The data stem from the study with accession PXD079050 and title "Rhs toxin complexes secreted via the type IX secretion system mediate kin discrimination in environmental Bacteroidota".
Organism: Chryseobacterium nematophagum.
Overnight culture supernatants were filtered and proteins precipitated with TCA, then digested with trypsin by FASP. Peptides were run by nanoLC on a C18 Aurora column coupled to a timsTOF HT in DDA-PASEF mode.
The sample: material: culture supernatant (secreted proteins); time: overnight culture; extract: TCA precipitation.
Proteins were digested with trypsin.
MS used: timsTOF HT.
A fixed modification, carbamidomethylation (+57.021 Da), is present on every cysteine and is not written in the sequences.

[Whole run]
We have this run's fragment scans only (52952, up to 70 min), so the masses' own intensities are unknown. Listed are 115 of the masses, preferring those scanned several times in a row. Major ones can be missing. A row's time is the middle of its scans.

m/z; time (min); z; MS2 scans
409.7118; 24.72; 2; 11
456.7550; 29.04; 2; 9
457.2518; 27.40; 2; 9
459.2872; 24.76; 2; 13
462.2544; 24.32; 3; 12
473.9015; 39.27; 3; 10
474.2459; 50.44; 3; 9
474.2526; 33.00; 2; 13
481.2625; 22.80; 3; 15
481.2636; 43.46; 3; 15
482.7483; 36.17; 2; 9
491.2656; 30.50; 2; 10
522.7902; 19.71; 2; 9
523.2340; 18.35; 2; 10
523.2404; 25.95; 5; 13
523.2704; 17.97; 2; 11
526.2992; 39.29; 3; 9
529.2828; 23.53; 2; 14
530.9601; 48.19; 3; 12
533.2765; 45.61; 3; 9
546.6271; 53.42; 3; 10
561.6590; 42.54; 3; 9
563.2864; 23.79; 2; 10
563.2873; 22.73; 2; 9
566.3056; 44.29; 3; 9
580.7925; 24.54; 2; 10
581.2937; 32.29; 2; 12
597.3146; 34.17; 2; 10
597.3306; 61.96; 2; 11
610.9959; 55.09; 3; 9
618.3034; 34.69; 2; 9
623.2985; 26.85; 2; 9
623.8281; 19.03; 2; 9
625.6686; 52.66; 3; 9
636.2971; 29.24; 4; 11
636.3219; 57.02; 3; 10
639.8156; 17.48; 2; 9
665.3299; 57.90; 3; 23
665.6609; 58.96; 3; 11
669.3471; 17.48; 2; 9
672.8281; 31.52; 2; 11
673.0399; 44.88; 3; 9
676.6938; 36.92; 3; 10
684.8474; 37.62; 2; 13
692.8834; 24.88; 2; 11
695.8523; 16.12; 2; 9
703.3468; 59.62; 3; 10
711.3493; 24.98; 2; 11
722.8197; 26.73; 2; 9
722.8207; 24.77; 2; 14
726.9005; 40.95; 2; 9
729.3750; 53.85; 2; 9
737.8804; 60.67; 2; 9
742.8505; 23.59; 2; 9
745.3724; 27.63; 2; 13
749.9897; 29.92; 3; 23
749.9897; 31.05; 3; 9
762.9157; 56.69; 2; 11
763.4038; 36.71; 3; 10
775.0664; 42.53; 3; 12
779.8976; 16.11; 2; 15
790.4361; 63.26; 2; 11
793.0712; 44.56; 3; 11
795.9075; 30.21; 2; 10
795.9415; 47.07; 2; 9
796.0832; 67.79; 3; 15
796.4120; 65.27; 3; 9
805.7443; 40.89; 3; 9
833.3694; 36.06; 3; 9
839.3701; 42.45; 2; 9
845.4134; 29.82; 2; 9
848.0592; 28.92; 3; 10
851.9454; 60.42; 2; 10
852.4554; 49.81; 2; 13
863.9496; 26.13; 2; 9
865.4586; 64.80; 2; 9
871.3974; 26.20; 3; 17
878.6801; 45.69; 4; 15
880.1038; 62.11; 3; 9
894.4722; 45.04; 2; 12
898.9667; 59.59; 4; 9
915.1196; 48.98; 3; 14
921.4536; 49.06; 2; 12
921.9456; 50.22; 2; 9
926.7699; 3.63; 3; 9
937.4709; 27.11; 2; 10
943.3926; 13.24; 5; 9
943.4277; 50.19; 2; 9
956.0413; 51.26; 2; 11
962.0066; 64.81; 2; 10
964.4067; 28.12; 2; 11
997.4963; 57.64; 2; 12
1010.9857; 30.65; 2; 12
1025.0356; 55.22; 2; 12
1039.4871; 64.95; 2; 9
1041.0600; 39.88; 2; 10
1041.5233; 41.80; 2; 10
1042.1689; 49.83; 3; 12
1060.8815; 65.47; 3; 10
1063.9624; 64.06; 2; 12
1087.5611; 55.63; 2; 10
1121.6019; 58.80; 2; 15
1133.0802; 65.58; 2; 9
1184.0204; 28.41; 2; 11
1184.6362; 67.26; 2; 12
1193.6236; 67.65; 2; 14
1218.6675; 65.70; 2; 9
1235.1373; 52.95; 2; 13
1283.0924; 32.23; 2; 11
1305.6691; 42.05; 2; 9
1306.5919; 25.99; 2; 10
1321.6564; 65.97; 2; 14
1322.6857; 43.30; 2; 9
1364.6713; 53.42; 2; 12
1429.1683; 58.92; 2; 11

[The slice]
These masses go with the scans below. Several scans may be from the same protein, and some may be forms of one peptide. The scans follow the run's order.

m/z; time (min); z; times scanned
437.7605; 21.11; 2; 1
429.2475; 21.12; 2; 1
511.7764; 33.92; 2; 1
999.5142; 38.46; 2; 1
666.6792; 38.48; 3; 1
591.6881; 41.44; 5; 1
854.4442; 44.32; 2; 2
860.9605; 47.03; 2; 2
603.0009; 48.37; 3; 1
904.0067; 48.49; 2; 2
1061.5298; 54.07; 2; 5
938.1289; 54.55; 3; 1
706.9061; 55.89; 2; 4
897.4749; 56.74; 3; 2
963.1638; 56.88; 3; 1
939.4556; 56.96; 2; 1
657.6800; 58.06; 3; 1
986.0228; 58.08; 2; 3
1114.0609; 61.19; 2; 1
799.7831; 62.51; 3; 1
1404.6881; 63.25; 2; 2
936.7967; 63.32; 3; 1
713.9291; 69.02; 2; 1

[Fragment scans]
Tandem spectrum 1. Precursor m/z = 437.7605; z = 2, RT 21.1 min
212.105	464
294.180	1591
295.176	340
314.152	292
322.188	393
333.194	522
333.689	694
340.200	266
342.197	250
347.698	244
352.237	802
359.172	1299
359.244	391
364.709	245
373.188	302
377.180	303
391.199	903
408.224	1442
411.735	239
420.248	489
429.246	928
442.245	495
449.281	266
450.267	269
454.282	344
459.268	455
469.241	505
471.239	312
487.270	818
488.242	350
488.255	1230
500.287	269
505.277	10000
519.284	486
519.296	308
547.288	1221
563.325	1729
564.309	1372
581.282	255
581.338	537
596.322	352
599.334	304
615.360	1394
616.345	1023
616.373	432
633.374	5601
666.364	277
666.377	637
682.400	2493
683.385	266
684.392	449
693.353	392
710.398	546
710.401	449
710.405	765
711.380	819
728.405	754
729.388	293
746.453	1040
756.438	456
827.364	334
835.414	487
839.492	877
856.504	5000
Ions assigned:
294.180	y2
408.224	y3
505.277	y4
633.374	y5
746.453	y6
581.338	b5
728.405	b6
364.709	b6++
391.199	y3-NH3
488.255	y4-NH3
616.345	y5-NH3
352.237	b3-H2O
449.281	b4-H2O
450.267	b4-NH3
563.325	b5-H2O
564.309	b5-NH3
710.398	b6-H2O
711.380	b6-NH3
429.246	parent-NH3++
340.200	KPN internal
359.172	PNF internal
Sequence: QIKPNFK
Confidence: near certain, 99%
Protein: Isoleucine--tRNA ligase (ileS, A0A3M7LEV7)

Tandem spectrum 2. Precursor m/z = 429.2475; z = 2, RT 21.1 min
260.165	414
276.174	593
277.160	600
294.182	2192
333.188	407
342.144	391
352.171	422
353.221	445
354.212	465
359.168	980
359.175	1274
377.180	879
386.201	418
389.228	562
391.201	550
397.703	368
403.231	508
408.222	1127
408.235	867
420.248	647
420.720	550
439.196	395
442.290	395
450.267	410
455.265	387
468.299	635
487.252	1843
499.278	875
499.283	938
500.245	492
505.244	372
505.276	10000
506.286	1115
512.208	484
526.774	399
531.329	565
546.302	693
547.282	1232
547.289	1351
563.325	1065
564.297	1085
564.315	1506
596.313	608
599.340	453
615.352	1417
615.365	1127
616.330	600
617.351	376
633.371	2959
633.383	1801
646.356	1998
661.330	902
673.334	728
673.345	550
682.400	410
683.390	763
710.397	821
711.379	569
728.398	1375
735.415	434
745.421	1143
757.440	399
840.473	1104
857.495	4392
Against scan 1, the neutral mass is about 17.03 Da lighter. Shared peaks include scan 1's y2, y3, y4 and y5. Moved by the same mass: that scan's b5 to 564.315, b6 to 711.379.
Ions assigned:
294.182	y2
408.222	y3
505.276	y4
633.371	y5
353.221	b3
450.267	b4
564.315	b5
711.379	b6
391.201	y3-NH3
546.302	b5-H2O
547.289	b5-NH3
683.390	a6
420.248	parent-H2O++
359.168	PNF internal
Sequence: (pyro)-QIKPNFK
Confidence: near certain, 98%
Protein: Isoleucine--tRNA ligase (ileS, A0A3M7LEV7)

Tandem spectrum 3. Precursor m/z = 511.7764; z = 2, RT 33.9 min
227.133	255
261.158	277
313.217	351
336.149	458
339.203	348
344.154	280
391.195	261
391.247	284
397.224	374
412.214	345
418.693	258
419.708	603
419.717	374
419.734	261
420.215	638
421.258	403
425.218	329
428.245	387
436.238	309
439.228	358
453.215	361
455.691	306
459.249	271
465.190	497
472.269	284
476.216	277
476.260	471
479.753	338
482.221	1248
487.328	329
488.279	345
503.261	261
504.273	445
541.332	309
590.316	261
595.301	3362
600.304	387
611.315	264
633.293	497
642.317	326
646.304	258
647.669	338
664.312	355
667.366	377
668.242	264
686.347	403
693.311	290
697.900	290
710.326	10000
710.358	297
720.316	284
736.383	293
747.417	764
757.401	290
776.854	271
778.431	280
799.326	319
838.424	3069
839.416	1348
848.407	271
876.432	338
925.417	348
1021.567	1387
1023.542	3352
Ions assigned:
482.221	y3
595.301	y4
710.326	y5
838.424	y6
419.717	y6++
476.260	y7++
313.217	b3
428.245	b4
541.332	b5
465.190	y3-NH3
693.311	y5-NH3
503.261	parent-NH3++
261.158	IF internal
Sequence: ALKDIFCR
Confidence: near certain, 98%
Protein: Isoleucine--tRNA ligase (ileS, A0A3M7LEV7)

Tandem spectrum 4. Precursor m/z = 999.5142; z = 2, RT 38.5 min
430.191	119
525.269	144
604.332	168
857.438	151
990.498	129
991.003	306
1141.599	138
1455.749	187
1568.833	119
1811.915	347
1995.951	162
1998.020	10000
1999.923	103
Ions assigned:
604.332	y5
1455.749	y13
1568.833	y14
1811.915	y17
430.191	b5
857.438	b9
525.269	b6-H2O
991.003	parent-NH3++
1998.020	parent
Sequence: SVGGEISNLGTEHISQLEK
Confidence: very likely, 90%
Protein: Isoleucine--tRNA ligase (ileS, A0A3M7LEV7)

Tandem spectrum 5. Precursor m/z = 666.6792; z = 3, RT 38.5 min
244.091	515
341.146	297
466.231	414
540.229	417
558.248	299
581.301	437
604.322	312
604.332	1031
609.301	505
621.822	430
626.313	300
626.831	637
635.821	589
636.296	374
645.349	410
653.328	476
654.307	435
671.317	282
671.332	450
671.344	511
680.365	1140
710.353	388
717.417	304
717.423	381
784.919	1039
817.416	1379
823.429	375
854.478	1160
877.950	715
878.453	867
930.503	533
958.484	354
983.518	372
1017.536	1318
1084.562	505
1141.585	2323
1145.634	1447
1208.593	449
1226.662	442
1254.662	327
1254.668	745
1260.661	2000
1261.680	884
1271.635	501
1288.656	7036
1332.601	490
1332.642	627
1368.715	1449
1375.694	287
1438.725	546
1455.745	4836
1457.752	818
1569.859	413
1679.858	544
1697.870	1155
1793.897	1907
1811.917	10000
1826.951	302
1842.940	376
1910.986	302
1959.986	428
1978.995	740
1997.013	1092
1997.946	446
The same neutral mass as scan 4, at another charge and at about the same time. Recurring here: scan 4's y5, y13 and y17.
Ions assigned:
604.332	y5
717.417	y6
854.478	y7
983.518	y8
1084.562	y9
1141.585	y10
1254.668	y11
1368.715	y12
1455.745	y13
784.919	y14++
1697.870	y15
877.950	y16++
1811.917	y17
1910.986	y18
1438.725	y13-NH3
1679.858	y15-H2O
1793.897	y17-H2O
244.091	GGE internal
878.453	y16++ 13C
Sequence: SVGGEISNLGTEHISQLEK
Confidence: near certain, 99%
Protein: Isoleucine--tRNA ligase (ileS, A0A3M7LEV7)

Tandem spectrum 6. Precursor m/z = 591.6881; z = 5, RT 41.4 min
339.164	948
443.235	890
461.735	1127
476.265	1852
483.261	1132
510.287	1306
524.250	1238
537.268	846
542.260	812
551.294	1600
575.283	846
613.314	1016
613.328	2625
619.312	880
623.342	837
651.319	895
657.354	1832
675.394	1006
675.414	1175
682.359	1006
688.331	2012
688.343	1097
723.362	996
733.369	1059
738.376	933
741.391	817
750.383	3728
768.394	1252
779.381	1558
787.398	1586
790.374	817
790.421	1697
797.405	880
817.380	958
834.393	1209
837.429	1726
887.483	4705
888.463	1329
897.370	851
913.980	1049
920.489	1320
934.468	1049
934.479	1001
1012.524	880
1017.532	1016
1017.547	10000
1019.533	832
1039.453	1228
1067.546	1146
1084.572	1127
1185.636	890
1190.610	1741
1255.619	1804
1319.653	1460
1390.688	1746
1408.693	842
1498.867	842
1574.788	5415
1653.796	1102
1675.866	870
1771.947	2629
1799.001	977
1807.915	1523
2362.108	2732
Ions assigned:
476.265	y4
613.328	y5
750.383	y6
920.489	y8
1017.547	y9
1319.653	y12
1390.688	y13
688.331	b6
787.398	b7
934.468	b8
779.381	y15-NH3++
339.164	GPPS internal
524.250	PPSANG internal
Sequence: EGKPEFVFYEGPPSANGMPGIHHVMAR
Confidence: very likely, 90%
Protein: Isoleucine--tRNA ligase (ileS, A0A3M7LEV7)

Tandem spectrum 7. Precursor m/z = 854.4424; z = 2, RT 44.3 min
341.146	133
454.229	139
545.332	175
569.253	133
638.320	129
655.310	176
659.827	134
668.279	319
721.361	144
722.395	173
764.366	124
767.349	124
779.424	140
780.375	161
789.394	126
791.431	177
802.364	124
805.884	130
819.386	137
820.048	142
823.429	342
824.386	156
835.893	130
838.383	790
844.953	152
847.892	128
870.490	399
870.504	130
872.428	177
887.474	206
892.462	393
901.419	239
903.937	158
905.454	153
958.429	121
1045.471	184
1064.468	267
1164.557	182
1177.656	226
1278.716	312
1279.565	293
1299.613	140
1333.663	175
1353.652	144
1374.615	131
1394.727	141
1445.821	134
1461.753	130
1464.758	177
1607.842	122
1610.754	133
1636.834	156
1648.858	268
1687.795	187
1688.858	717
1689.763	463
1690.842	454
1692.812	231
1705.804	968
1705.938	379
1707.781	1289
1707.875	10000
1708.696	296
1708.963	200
Ions assigned:
545.332	y5
870.490	y8
1177.656	y11
1278.716	y12
1636.834	y15
668.279	b6
838.383	b8
1333.663	b13
1707.875	parent
Sequence: AGWDTHGLPVELGVEK
Confidence: very likely, 90%
Protein: Isoleucine--tRNA ligase (ileS, A0A3M7LEV7)

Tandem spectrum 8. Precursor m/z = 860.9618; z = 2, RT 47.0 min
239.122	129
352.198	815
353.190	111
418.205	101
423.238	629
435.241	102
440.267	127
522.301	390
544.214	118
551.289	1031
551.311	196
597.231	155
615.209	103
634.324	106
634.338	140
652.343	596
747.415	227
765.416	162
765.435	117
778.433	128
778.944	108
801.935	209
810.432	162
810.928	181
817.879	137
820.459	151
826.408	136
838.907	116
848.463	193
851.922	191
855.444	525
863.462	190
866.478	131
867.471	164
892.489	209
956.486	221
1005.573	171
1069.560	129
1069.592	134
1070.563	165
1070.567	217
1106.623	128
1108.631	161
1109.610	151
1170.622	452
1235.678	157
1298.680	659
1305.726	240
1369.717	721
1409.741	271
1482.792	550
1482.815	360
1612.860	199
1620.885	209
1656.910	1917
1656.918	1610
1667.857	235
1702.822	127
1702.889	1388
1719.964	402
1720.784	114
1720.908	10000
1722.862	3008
Ions assigned:
522.301	y4
855.444	y7
956.486	y8
1069.560	y9
1170.622	y10
1298.680	y11
1369.717	y12
1482.792	y13
810.432	y14++
352.198	b3
423.238	b4
551.289	b5
652.343	b6
765.416	b7
866.478	b8
892.489	y8-CH4SO
1005.573	y9-CH4SO
1106.623	y10-CH4SO
778.433	y14-CH4SO++
801.935	y14-NH3++
634.324	b6-H2O
747.415	b7-H2O
848.463	b8-H2O
1720.908	parent
810.928	y14++ 13C
1070.563	y9 13C
Sequence: THLAQTITSM(ox)VFSLR
Confidence: near certain, 99%
Protein: Isoleucine--tRNA ligase (ileS, A0A3M7LEV7)

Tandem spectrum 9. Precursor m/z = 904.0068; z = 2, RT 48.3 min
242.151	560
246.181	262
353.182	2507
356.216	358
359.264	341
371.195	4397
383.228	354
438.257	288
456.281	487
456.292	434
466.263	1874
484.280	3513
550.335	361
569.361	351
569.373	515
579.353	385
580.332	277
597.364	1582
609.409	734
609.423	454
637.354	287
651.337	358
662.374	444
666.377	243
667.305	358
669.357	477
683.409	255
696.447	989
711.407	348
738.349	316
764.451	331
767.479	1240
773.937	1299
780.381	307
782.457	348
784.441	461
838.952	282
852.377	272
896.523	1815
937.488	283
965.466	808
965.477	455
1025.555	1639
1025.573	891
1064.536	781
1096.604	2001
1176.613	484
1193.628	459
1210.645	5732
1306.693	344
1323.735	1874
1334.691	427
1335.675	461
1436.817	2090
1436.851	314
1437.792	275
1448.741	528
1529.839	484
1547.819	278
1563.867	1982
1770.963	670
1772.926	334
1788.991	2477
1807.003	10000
Ions assigned:
246.181	y2
359.264	y3
609.409	y5
696.447	y6
767.479	y7
896.523	y8
1025.555	y9
1096.604	y10
1210.645	y11
1323.735	y12
662.374	y12++
1436.817	y13
371.195	b3
484.280	b4
597.364	b5
711.407	b6
1335.675	b12
1448.741	b13
1193.628	y11-NH3
1306.693	y12-NH3
773.937	y14-H2O++
353.182	b3-H2O
466.263	b4-H2O
579.353	b5-H2O
580.332	b5-NH3
456.281	a4
683.409	a6
1807.003	parent
242.151	LQ internal
Sequence: ELQLINAEEASHLIVK
Confidence: near certain, 99%
Protein: Isoleucine--tRNA ligase (ileS, A0A3M7LEV7)

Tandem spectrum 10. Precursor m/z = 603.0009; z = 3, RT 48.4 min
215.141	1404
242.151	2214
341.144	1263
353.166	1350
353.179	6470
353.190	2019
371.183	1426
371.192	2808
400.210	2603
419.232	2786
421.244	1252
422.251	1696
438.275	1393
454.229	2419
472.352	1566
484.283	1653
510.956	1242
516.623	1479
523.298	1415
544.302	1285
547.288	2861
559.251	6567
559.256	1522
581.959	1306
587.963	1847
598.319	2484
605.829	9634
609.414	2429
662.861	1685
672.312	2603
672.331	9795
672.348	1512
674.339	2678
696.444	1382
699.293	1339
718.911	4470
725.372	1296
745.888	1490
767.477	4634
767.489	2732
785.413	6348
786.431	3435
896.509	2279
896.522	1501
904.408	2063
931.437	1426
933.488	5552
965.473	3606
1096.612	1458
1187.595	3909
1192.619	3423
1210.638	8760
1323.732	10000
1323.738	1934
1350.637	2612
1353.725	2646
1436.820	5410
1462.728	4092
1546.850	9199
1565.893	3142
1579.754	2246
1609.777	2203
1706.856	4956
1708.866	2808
Same neutral mass as scan 9, at another charge and at about the same time. Shared peaks include scan 9's y5, y6, y7, y8, y10, y11, y12 and y13.
Ions assigned:
472.352	y4
609.414	y5
696.444	y6
767.477	y7
896.522	y8
1096.612	y10
1210.638	y11
605.829	y11++
1323.732	y12
1436.820	y13
718.911	y13++
371.192	b3
484.283	b4
1192.619	y11-H2O
1546.850	y14-H2O
353.179	b3-H2O
215.141	a2
Sequence: ELQLINAEEASHLIVK
Confidence: near certain, 99%
Protein: Isoleucine--tRNA ligase (ileS, A0A3M7LEV7)

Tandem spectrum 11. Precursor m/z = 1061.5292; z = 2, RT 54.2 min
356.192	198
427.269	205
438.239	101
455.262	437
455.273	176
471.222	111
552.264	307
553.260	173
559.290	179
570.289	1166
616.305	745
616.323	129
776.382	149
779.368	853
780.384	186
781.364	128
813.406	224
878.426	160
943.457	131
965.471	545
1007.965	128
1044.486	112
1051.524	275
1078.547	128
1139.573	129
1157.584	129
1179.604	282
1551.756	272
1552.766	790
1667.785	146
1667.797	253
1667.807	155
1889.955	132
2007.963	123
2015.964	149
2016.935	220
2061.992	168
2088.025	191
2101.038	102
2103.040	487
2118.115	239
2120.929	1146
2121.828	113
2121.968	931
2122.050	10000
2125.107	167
Ions assigned:
559.290	y5
616.305	y6
779.368	y7
878.426	y8
965.471	y9
1078.547	y10
1179.604	y11
1552.766	y14
1667.797	y15
356.192	b4
455.262	b5
570.289	b6
943.457	b9
1044.486	b10
1157.584	b11
438.239	b5-NH3
553.260	b6-NH3
1139.573	b11-H2O
427.269	a5
2122.050	parent
Sequence: LGNAVDPFETLSVYGPDATR
Confidence: near certain, 99%
Protein: Isoleucine--tRNA ligase (ileS, A0A3M7LEV7)

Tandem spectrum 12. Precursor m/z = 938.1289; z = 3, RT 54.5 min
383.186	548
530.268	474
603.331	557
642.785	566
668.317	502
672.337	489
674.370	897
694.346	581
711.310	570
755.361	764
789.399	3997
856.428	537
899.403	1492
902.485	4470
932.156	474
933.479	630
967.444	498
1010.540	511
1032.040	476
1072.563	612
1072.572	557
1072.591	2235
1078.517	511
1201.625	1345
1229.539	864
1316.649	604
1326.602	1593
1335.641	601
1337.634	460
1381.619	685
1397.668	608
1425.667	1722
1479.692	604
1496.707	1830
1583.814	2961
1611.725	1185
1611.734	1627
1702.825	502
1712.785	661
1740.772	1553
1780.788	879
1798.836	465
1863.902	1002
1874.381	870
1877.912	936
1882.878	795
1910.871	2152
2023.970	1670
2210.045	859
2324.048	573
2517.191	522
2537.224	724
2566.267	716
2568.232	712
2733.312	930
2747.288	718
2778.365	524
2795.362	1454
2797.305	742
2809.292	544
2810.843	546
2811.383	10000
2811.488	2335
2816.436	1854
Ions assigned:
603.331	y5
674.370	y6
789.399	y7
902.485	y8
1072.591	y10
1201.625	y11
1316.649	y12
694.346	y13++
1583.814	y15
967.444	b9
1229.539	b11
1326.602	b12
1425.667	b13
1496.707	b14
1611.725	b15
1740.772	b16
899.403	b17++
1910.871	b18
2023.970	b19
2210.045	b21
2537.224	b24
1479.692	b14-NH3
1780.788	b17-NH3
1397.668	a13
1712.785	a16
1882.878	a18
Sequence: ENGESVHLTDFPVADEGLIDADLVEK
Confidence: near certain, 99%
Protein: Isoleucine--tRNA ligase (ileS, A0A3M7LEV7)

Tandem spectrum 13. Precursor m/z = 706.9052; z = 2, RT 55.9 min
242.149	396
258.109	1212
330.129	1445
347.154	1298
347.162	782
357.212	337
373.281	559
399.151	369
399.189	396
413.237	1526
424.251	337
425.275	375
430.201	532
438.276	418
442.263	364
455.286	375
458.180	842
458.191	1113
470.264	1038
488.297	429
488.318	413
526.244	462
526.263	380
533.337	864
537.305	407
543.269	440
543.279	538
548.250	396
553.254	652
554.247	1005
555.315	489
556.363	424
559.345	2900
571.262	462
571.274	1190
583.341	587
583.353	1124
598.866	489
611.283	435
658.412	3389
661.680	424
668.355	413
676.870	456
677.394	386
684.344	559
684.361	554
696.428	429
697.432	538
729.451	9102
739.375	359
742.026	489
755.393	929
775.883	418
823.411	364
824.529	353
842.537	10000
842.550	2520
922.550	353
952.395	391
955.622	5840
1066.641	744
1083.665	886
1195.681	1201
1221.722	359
Ions assigned:
373.281	y3
559.345	y5
658.412	y6
729.451	y7
842.537	y8
955.622	y9
1083.665	y10
330.129	b3
458.191	b4
571.274	b5
684.361	b6
755.393	b7
824.529	y8-H2O
1066.641	y10-NH3
533.337	y10-H2O++
1195.681	y11-NH3
553.254	b5-H2O
554.247	b5-NH3
543.279	a5
242.149	QI internal
258.109	EQ internal
413.237	ADLI internal
Sequence: AEEQILAVADLIK
Confidence: near certain, 99%
Protein: Isoleucine--tRNA ligase (ileS, A0A3M7LEV7)

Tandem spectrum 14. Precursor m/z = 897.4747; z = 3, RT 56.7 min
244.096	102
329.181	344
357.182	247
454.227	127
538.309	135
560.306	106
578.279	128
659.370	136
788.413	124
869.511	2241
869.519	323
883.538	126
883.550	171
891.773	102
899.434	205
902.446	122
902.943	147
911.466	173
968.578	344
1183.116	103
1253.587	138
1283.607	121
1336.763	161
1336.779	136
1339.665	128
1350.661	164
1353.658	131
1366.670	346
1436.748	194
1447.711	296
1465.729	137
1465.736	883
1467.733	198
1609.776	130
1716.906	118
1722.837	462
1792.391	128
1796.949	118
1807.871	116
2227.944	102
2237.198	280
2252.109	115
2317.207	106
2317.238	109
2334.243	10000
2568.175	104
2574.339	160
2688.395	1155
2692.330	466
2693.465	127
Ions assigned:
560.306	y5
659.370	y6
869.511	y8
968.578	y9
1796.949	y16
2237.198	y20
2334.243	y21
244.096	b3
357.182	b4
454.227	b5
1609.776	b15
1722.837	b16
911.466	b17++
2317.207	y21-NH3
902.446	b17-H2O++
902.943	b17-NH3++
329.181	a4
538.309	PPMLV internal
Sequence: DAGIPPMLVKDENDNLVPLVDLQGK
Confidence: very likely, 90%
Protein: Isoleucine--tRNA ligase (ileS, A0A3M7LEV7)

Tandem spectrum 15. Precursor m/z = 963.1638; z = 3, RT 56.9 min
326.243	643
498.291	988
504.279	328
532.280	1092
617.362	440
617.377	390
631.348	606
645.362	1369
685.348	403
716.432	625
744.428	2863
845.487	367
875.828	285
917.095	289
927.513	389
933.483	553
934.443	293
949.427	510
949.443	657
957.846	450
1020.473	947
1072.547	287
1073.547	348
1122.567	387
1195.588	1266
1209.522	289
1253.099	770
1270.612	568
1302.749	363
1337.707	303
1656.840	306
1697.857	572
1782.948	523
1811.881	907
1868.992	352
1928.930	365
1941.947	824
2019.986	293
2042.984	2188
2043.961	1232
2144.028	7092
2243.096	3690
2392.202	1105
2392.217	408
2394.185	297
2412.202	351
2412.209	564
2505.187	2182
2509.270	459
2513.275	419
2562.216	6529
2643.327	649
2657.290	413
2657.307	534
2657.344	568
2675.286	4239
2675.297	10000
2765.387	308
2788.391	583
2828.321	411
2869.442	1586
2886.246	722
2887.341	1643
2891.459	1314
Ions assigned:
949.443	y9
1020.473	y10
1270.612	y12
685.348	y13++
1697.857	y17
1941.947	y19
2042.984	y20
2144.028	y21
2243.096	y22
1195.588	y23++
2505.187	y24
1253.099	y24++
2562.216	y25
2675.297	y26
2788.391	y27
326.243	b3
498.291	b5
645.362	b6
744.428	b7
845.487	b8
2412.209	b24
2657.290	y26-H2O
2509.270	b25-H2O
617.362	a6
716.432	a7
Sequence: VILGDFVTTEDGTGIVHIAPTFGADDAR
Confidence: near certain, 99%
Protein: Isoleucine--tRNA ligase (ileS, A0A3M7LEV7)

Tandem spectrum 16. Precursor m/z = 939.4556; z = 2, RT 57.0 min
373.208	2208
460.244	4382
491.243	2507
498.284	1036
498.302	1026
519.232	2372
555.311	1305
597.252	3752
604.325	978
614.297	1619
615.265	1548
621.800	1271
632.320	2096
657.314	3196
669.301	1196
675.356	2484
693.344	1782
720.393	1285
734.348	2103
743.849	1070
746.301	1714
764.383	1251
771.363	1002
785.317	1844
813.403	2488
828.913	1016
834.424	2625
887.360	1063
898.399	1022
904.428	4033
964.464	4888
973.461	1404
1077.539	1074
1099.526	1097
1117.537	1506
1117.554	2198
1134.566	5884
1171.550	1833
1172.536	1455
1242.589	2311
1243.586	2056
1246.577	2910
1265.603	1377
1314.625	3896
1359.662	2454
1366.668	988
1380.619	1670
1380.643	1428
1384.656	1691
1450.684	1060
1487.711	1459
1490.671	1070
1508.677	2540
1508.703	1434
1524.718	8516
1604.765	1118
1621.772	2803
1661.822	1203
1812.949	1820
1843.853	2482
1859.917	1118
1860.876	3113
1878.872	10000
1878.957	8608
Ions assigned:
675.356	y5
904.428	y7
1117.537	y9
1246.577	y10
1359.662	y11
519.232	b4
632.320	b5
1099.526	y9-H2O
491.243	a4
604.325	a5
Sequence: FANWLENVNDWNLSR
Confidence: very likely, 90%
Protein: Isoleucine--tRNA ligase (ileS, A0A3M7LEV7)
Likely interfering peptide: EQLQDMGLEDLFSPEK (2+, m/z 939.94): y3 373.208, y6 720.393, y8 964.464, y9 1077.539, y10 1134.566, y11 1265.603, y14 1621.772

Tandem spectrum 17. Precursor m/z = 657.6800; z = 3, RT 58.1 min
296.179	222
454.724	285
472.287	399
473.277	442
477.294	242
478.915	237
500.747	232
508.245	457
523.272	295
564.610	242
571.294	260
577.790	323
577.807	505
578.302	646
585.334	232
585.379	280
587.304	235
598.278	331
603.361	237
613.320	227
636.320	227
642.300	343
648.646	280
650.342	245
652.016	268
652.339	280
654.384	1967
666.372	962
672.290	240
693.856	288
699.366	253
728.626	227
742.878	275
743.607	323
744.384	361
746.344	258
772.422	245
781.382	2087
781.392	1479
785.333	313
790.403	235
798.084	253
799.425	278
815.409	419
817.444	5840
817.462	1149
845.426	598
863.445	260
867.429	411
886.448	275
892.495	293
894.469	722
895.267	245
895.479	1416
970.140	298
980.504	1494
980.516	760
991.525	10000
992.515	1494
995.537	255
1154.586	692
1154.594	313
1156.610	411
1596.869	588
Ions assigned:
666.372	y5
781.392	y6
894.469	y7
991.525	y8
1154.586	y9
577.790	y9++
654.384	b6
817.444	b7
980.504	b8
863.445	b14++
799.425	b7-H2O
587.304	b10-NH3++
781.382	b13-NH3++
652.016	parent-NH3+++
473.277	PVLY internal
Sequence: TDKPVLYYPLDSWFVK
Confidence: very likely, 90%
Protein: Isoleucine--tRNA ligase (ileS, A0A3M7LEV7)

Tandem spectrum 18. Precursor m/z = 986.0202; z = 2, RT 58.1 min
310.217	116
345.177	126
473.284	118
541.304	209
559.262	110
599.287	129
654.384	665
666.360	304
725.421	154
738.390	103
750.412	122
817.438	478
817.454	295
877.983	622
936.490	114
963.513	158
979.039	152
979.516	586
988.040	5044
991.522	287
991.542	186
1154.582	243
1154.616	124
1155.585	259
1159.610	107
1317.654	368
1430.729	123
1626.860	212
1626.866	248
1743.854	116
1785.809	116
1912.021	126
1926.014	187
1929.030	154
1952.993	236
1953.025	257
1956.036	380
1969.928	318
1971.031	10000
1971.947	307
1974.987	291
The same neutral mass as scan 17, in a different charge state and at about the same time. The peaks in common include scan 17's b6, b7, y5, y8 and y9.
Ions assigned:
666.360	y5
991.522	y8
1154.582	y9
1317.654	y10
1430.729	y11
1626.860	y13
877.983	y14++
345.177	b3
541.304	b5
654.384	b6
817.438	b7
1971.031	parent
1155.585	y9 13C
Sequence: TDKPVLYYPLDSWFVK
Confidence: very likely, 90%
Protein: Isoleucine--tRNA ligase (ileS, A0A3M7LEV7)

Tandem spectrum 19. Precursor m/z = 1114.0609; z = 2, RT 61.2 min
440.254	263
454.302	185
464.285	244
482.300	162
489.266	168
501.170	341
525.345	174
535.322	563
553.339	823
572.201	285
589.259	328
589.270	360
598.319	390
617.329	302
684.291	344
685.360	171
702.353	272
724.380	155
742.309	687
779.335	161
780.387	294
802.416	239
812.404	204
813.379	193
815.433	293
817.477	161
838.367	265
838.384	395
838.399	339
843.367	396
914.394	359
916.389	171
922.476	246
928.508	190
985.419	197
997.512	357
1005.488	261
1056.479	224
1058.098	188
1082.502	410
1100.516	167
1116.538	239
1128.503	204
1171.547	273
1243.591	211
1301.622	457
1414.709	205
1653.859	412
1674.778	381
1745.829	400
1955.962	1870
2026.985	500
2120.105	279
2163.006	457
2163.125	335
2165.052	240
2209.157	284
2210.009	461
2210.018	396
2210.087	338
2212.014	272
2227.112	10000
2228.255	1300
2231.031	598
Ions assigned:
489.266	y4
617.329	y5
780.387	y6
1674.778	y13
1745.829	y14
1955.962	y16
2026.985	y17
482.300	b5
553.339	b6
1005.488	y17-NH3++
464.285	b5-H2O
535.322	b6-H2O
454.302	a5
2227.112	parent
Sequence: LSAPIAPFFM(ox)DQLYQDLNK
Confidence: very likely, 90%
Protein: Isoleucine--tRNA ligase (ileS, A0A3M7LEV7)

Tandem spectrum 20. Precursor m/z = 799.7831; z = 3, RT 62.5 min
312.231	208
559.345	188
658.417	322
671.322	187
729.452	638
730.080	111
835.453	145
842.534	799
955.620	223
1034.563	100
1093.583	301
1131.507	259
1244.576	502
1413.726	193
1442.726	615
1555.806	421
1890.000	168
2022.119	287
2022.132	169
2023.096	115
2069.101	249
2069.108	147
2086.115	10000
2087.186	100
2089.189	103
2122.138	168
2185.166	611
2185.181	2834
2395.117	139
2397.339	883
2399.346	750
Compared with scan 13, this peptide measures about 984.53 Da heavier. Shared peaks include scan 13's y5, y6, y7, y8 and y9. Shifted by that mass: that scan's b4 to 1442.726 (b13 here), b5 to 1555.806 (b14 here).
Ions assigned:
559.345	y5
658.417	y6
729.452	y7
842.534	y8
955.620	y9
1890.000	y17
2086.115	y19
2185.181	y20
312.231	b3
1442.726	b13
1555.806	b14
2022.119	y19-CH4SO
2069.101	y19-NH3
1034.563	y19-H2O++
2397.339	parent
Sequence: VLVPVM(ox)DSKAEEQILAVADLIK
Confidence: very likely, 90%
Protein: Isoleucine--tRNA ligase (ileS, A0A3M7LEV7)

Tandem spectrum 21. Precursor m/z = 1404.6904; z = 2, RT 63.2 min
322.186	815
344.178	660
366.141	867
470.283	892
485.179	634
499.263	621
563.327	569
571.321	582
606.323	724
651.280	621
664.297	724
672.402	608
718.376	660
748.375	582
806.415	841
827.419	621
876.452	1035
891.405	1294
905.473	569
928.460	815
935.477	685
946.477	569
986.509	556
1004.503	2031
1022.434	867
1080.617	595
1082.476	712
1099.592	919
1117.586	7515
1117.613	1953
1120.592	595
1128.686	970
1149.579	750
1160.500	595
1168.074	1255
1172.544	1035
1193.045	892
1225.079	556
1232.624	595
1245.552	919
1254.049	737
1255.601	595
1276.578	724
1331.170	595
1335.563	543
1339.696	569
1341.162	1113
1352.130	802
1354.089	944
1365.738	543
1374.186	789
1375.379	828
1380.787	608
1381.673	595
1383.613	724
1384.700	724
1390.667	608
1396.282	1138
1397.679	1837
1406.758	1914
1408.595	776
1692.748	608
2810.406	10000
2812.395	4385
Ions assigned:
322.186	y2
891.405	b8
1004.503	b9
1117.586	b10
1225.079	y20-NH3++
986.509	b9-H2O
1099.592	b10-H2O
Sequence: LAGTQYEQLIPWFTPNDTPENAFR
Confidence: toss-up, 60%
Alternative assignments: another sequence or form [toss-up, 40%]
Protein: Isoleucine--tRNA ligase (ileS, A0A3M7LEV7), if the peptide is right

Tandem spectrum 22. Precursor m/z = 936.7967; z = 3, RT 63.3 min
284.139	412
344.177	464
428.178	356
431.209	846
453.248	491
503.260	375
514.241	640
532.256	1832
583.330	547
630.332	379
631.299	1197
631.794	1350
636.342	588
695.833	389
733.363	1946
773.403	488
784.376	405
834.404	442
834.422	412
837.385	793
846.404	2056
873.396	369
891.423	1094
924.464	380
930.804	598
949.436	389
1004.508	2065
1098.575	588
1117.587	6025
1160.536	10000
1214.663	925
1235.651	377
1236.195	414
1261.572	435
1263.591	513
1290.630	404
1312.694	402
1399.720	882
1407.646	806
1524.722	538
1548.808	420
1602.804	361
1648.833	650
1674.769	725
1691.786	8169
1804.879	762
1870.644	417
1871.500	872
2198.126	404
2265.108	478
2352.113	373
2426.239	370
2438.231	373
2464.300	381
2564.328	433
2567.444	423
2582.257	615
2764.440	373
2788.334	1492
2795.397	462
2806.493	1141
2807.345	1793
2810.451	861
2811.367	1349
Ions assigned:
733.363	y6
834.404	y7
949.436	y8
1160.536	y10
1261.572	y11
631.299	y11++
1691.786	y14
846.404	y14++
1804.879	y15
891.423	b8
1004.508	b9
1117.587	b10
1214.663	b11
1648.833	b14
695.833	y12-H2O++
1674.769	y14-NH3
837.385	y14-H2O++
453.248	b5-H2O
873.396	b8-H2O
930.804	parent-H2O+++
284.139	PW internal
428.178	TPND internal
431.209	PWF internal
532.256	PWFT internal
Sequence: LAGTQYEQLIPWFTPNDTPENAFR
Confidence: very likely, 90%
Protein: Isoleucine--tRNA ligase (ileS, A0A3M7LEV7)

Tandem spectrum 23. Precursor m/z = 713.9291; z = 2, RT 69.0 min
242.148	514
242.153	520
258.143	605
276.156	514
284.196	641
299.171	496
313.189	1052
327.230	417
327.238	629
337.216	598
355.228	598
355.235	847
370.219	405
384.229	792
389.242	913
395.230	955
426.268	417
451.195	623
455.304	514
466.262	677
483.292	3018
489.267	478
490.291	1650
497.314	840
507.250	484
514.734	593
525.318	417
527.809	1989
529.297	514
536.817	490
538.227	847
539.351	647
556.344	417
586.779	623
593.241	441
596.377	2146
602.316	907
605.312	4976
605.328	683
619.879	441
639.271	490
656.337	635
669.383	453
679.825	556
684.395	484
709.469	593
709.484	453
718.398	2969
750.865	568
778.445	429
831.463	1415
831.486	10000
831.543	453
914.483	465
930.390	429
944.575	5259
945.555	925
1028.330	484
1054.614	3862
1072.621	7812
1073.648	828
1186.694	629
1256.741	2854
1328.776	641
Ions assigned:
276.156	y2
389.242	y3
490.291	y4
605.312	y5
718.398	y6
831.486	y7
944.575	y8
1072.621	y9
536.817	y9++
1256.741	y11
242.148	b3
355.235	b4
483.292	b5
596.377	b6
709.469	b7
258.143	y2-H2O
1054.614	y9-H2O
527.809	y9-H2O++
619.879	y11-H2O++
466.262	b5-NH3
327.238	a4
242.153	IQ internal
313.189	AIQ internal
Sequence: VAAIQIIIDTLEK
Confidence: near certain, 99%
Protein: Polyphosphate kinase 2 family protein (D1632_06420, A0A3M7LAR6)

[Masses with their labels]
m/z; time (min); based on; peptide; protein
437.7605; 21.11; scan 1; QIKPNFK; ileS
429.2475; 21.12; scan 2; (pyro)-QIKPNFK; ileS
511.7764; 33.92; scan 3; ALKDIFCR; ileS
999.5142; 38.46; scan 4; SVGGEISNLGTEHISQLEK; ileS
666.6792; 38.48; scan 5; SVGGEISNLGTEHISQLEK; ileS
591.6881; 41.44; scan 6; EGKPEFVFYEGPPSANGMPGIHHVMAR; ileS
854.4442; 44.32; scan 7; AGWDTHGLPVELGVEK; ileS
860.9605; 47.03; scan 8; THLAQTITSM(ox)VFSLR; ileS
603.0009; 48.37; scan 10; ELQLINAEEASHLIVK; ileS
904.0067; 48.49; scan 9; ELQLINAEEASHLIVK; ileS
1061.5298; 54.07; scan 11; LGNAVDPFETLSVYGPDATR; ileS
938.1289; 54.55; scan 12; ENGESVHLTDFPVADEGLIDADLVEK; ileS
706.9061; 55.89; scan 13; AEEQILAVADLIK; ileS
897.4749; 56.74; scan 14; DAGIPPMLVKDENDNLVPLVDLQGK; ileS
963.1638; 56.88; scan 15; VILGDFVTTEDGTGIVHIAPTFGADDAR; ileS
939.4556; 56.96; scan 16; FANWLENVNDWNLSR; ileS
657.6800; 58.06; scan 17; TDKPVLYYPLDSWFVK; ileS
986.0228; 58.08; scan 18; TDKPVLYYPLDSWFVK; ileS
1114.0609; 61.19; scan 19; LSAPIAPFFM(ox)DQLYQDLNK; ileS
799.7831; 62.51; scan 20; VLVPVM(ox)DSKAEEQILAVADLIK; ileS
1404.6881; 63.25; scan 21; LAGTQYEQLIPWFTPNDTPENAFR (uncertain); ileS, if the peptide is right
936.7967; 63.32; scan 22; LAGTQYEQLIPWFTPNDTPENAFR; ileS
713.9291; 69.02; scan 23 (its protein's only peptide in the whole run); VAAIQIIIDTLEK; Polyphosphate kinase 2 family protein (A0A3M7LAR6) (rests on one peptide)

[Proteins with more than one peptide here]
- Scans 1, 2, 3, 4, 5, 6, 7, 8, 9, 10, 11, 12, 13, 14, 15, 16, 17, 18, 19, 20 and 22: 17 peptides of Isoleucine--tRNA ligase (ileS, A0A3M7LEV7). These scans cover residues 37-71, 84-99, 318-369, 373-397, 458-473, 500-514, 686-705, 842-860, 865-905, 919-940, 947-969 and 981-999 of its 1129 residues. Scan 21 may belong here too.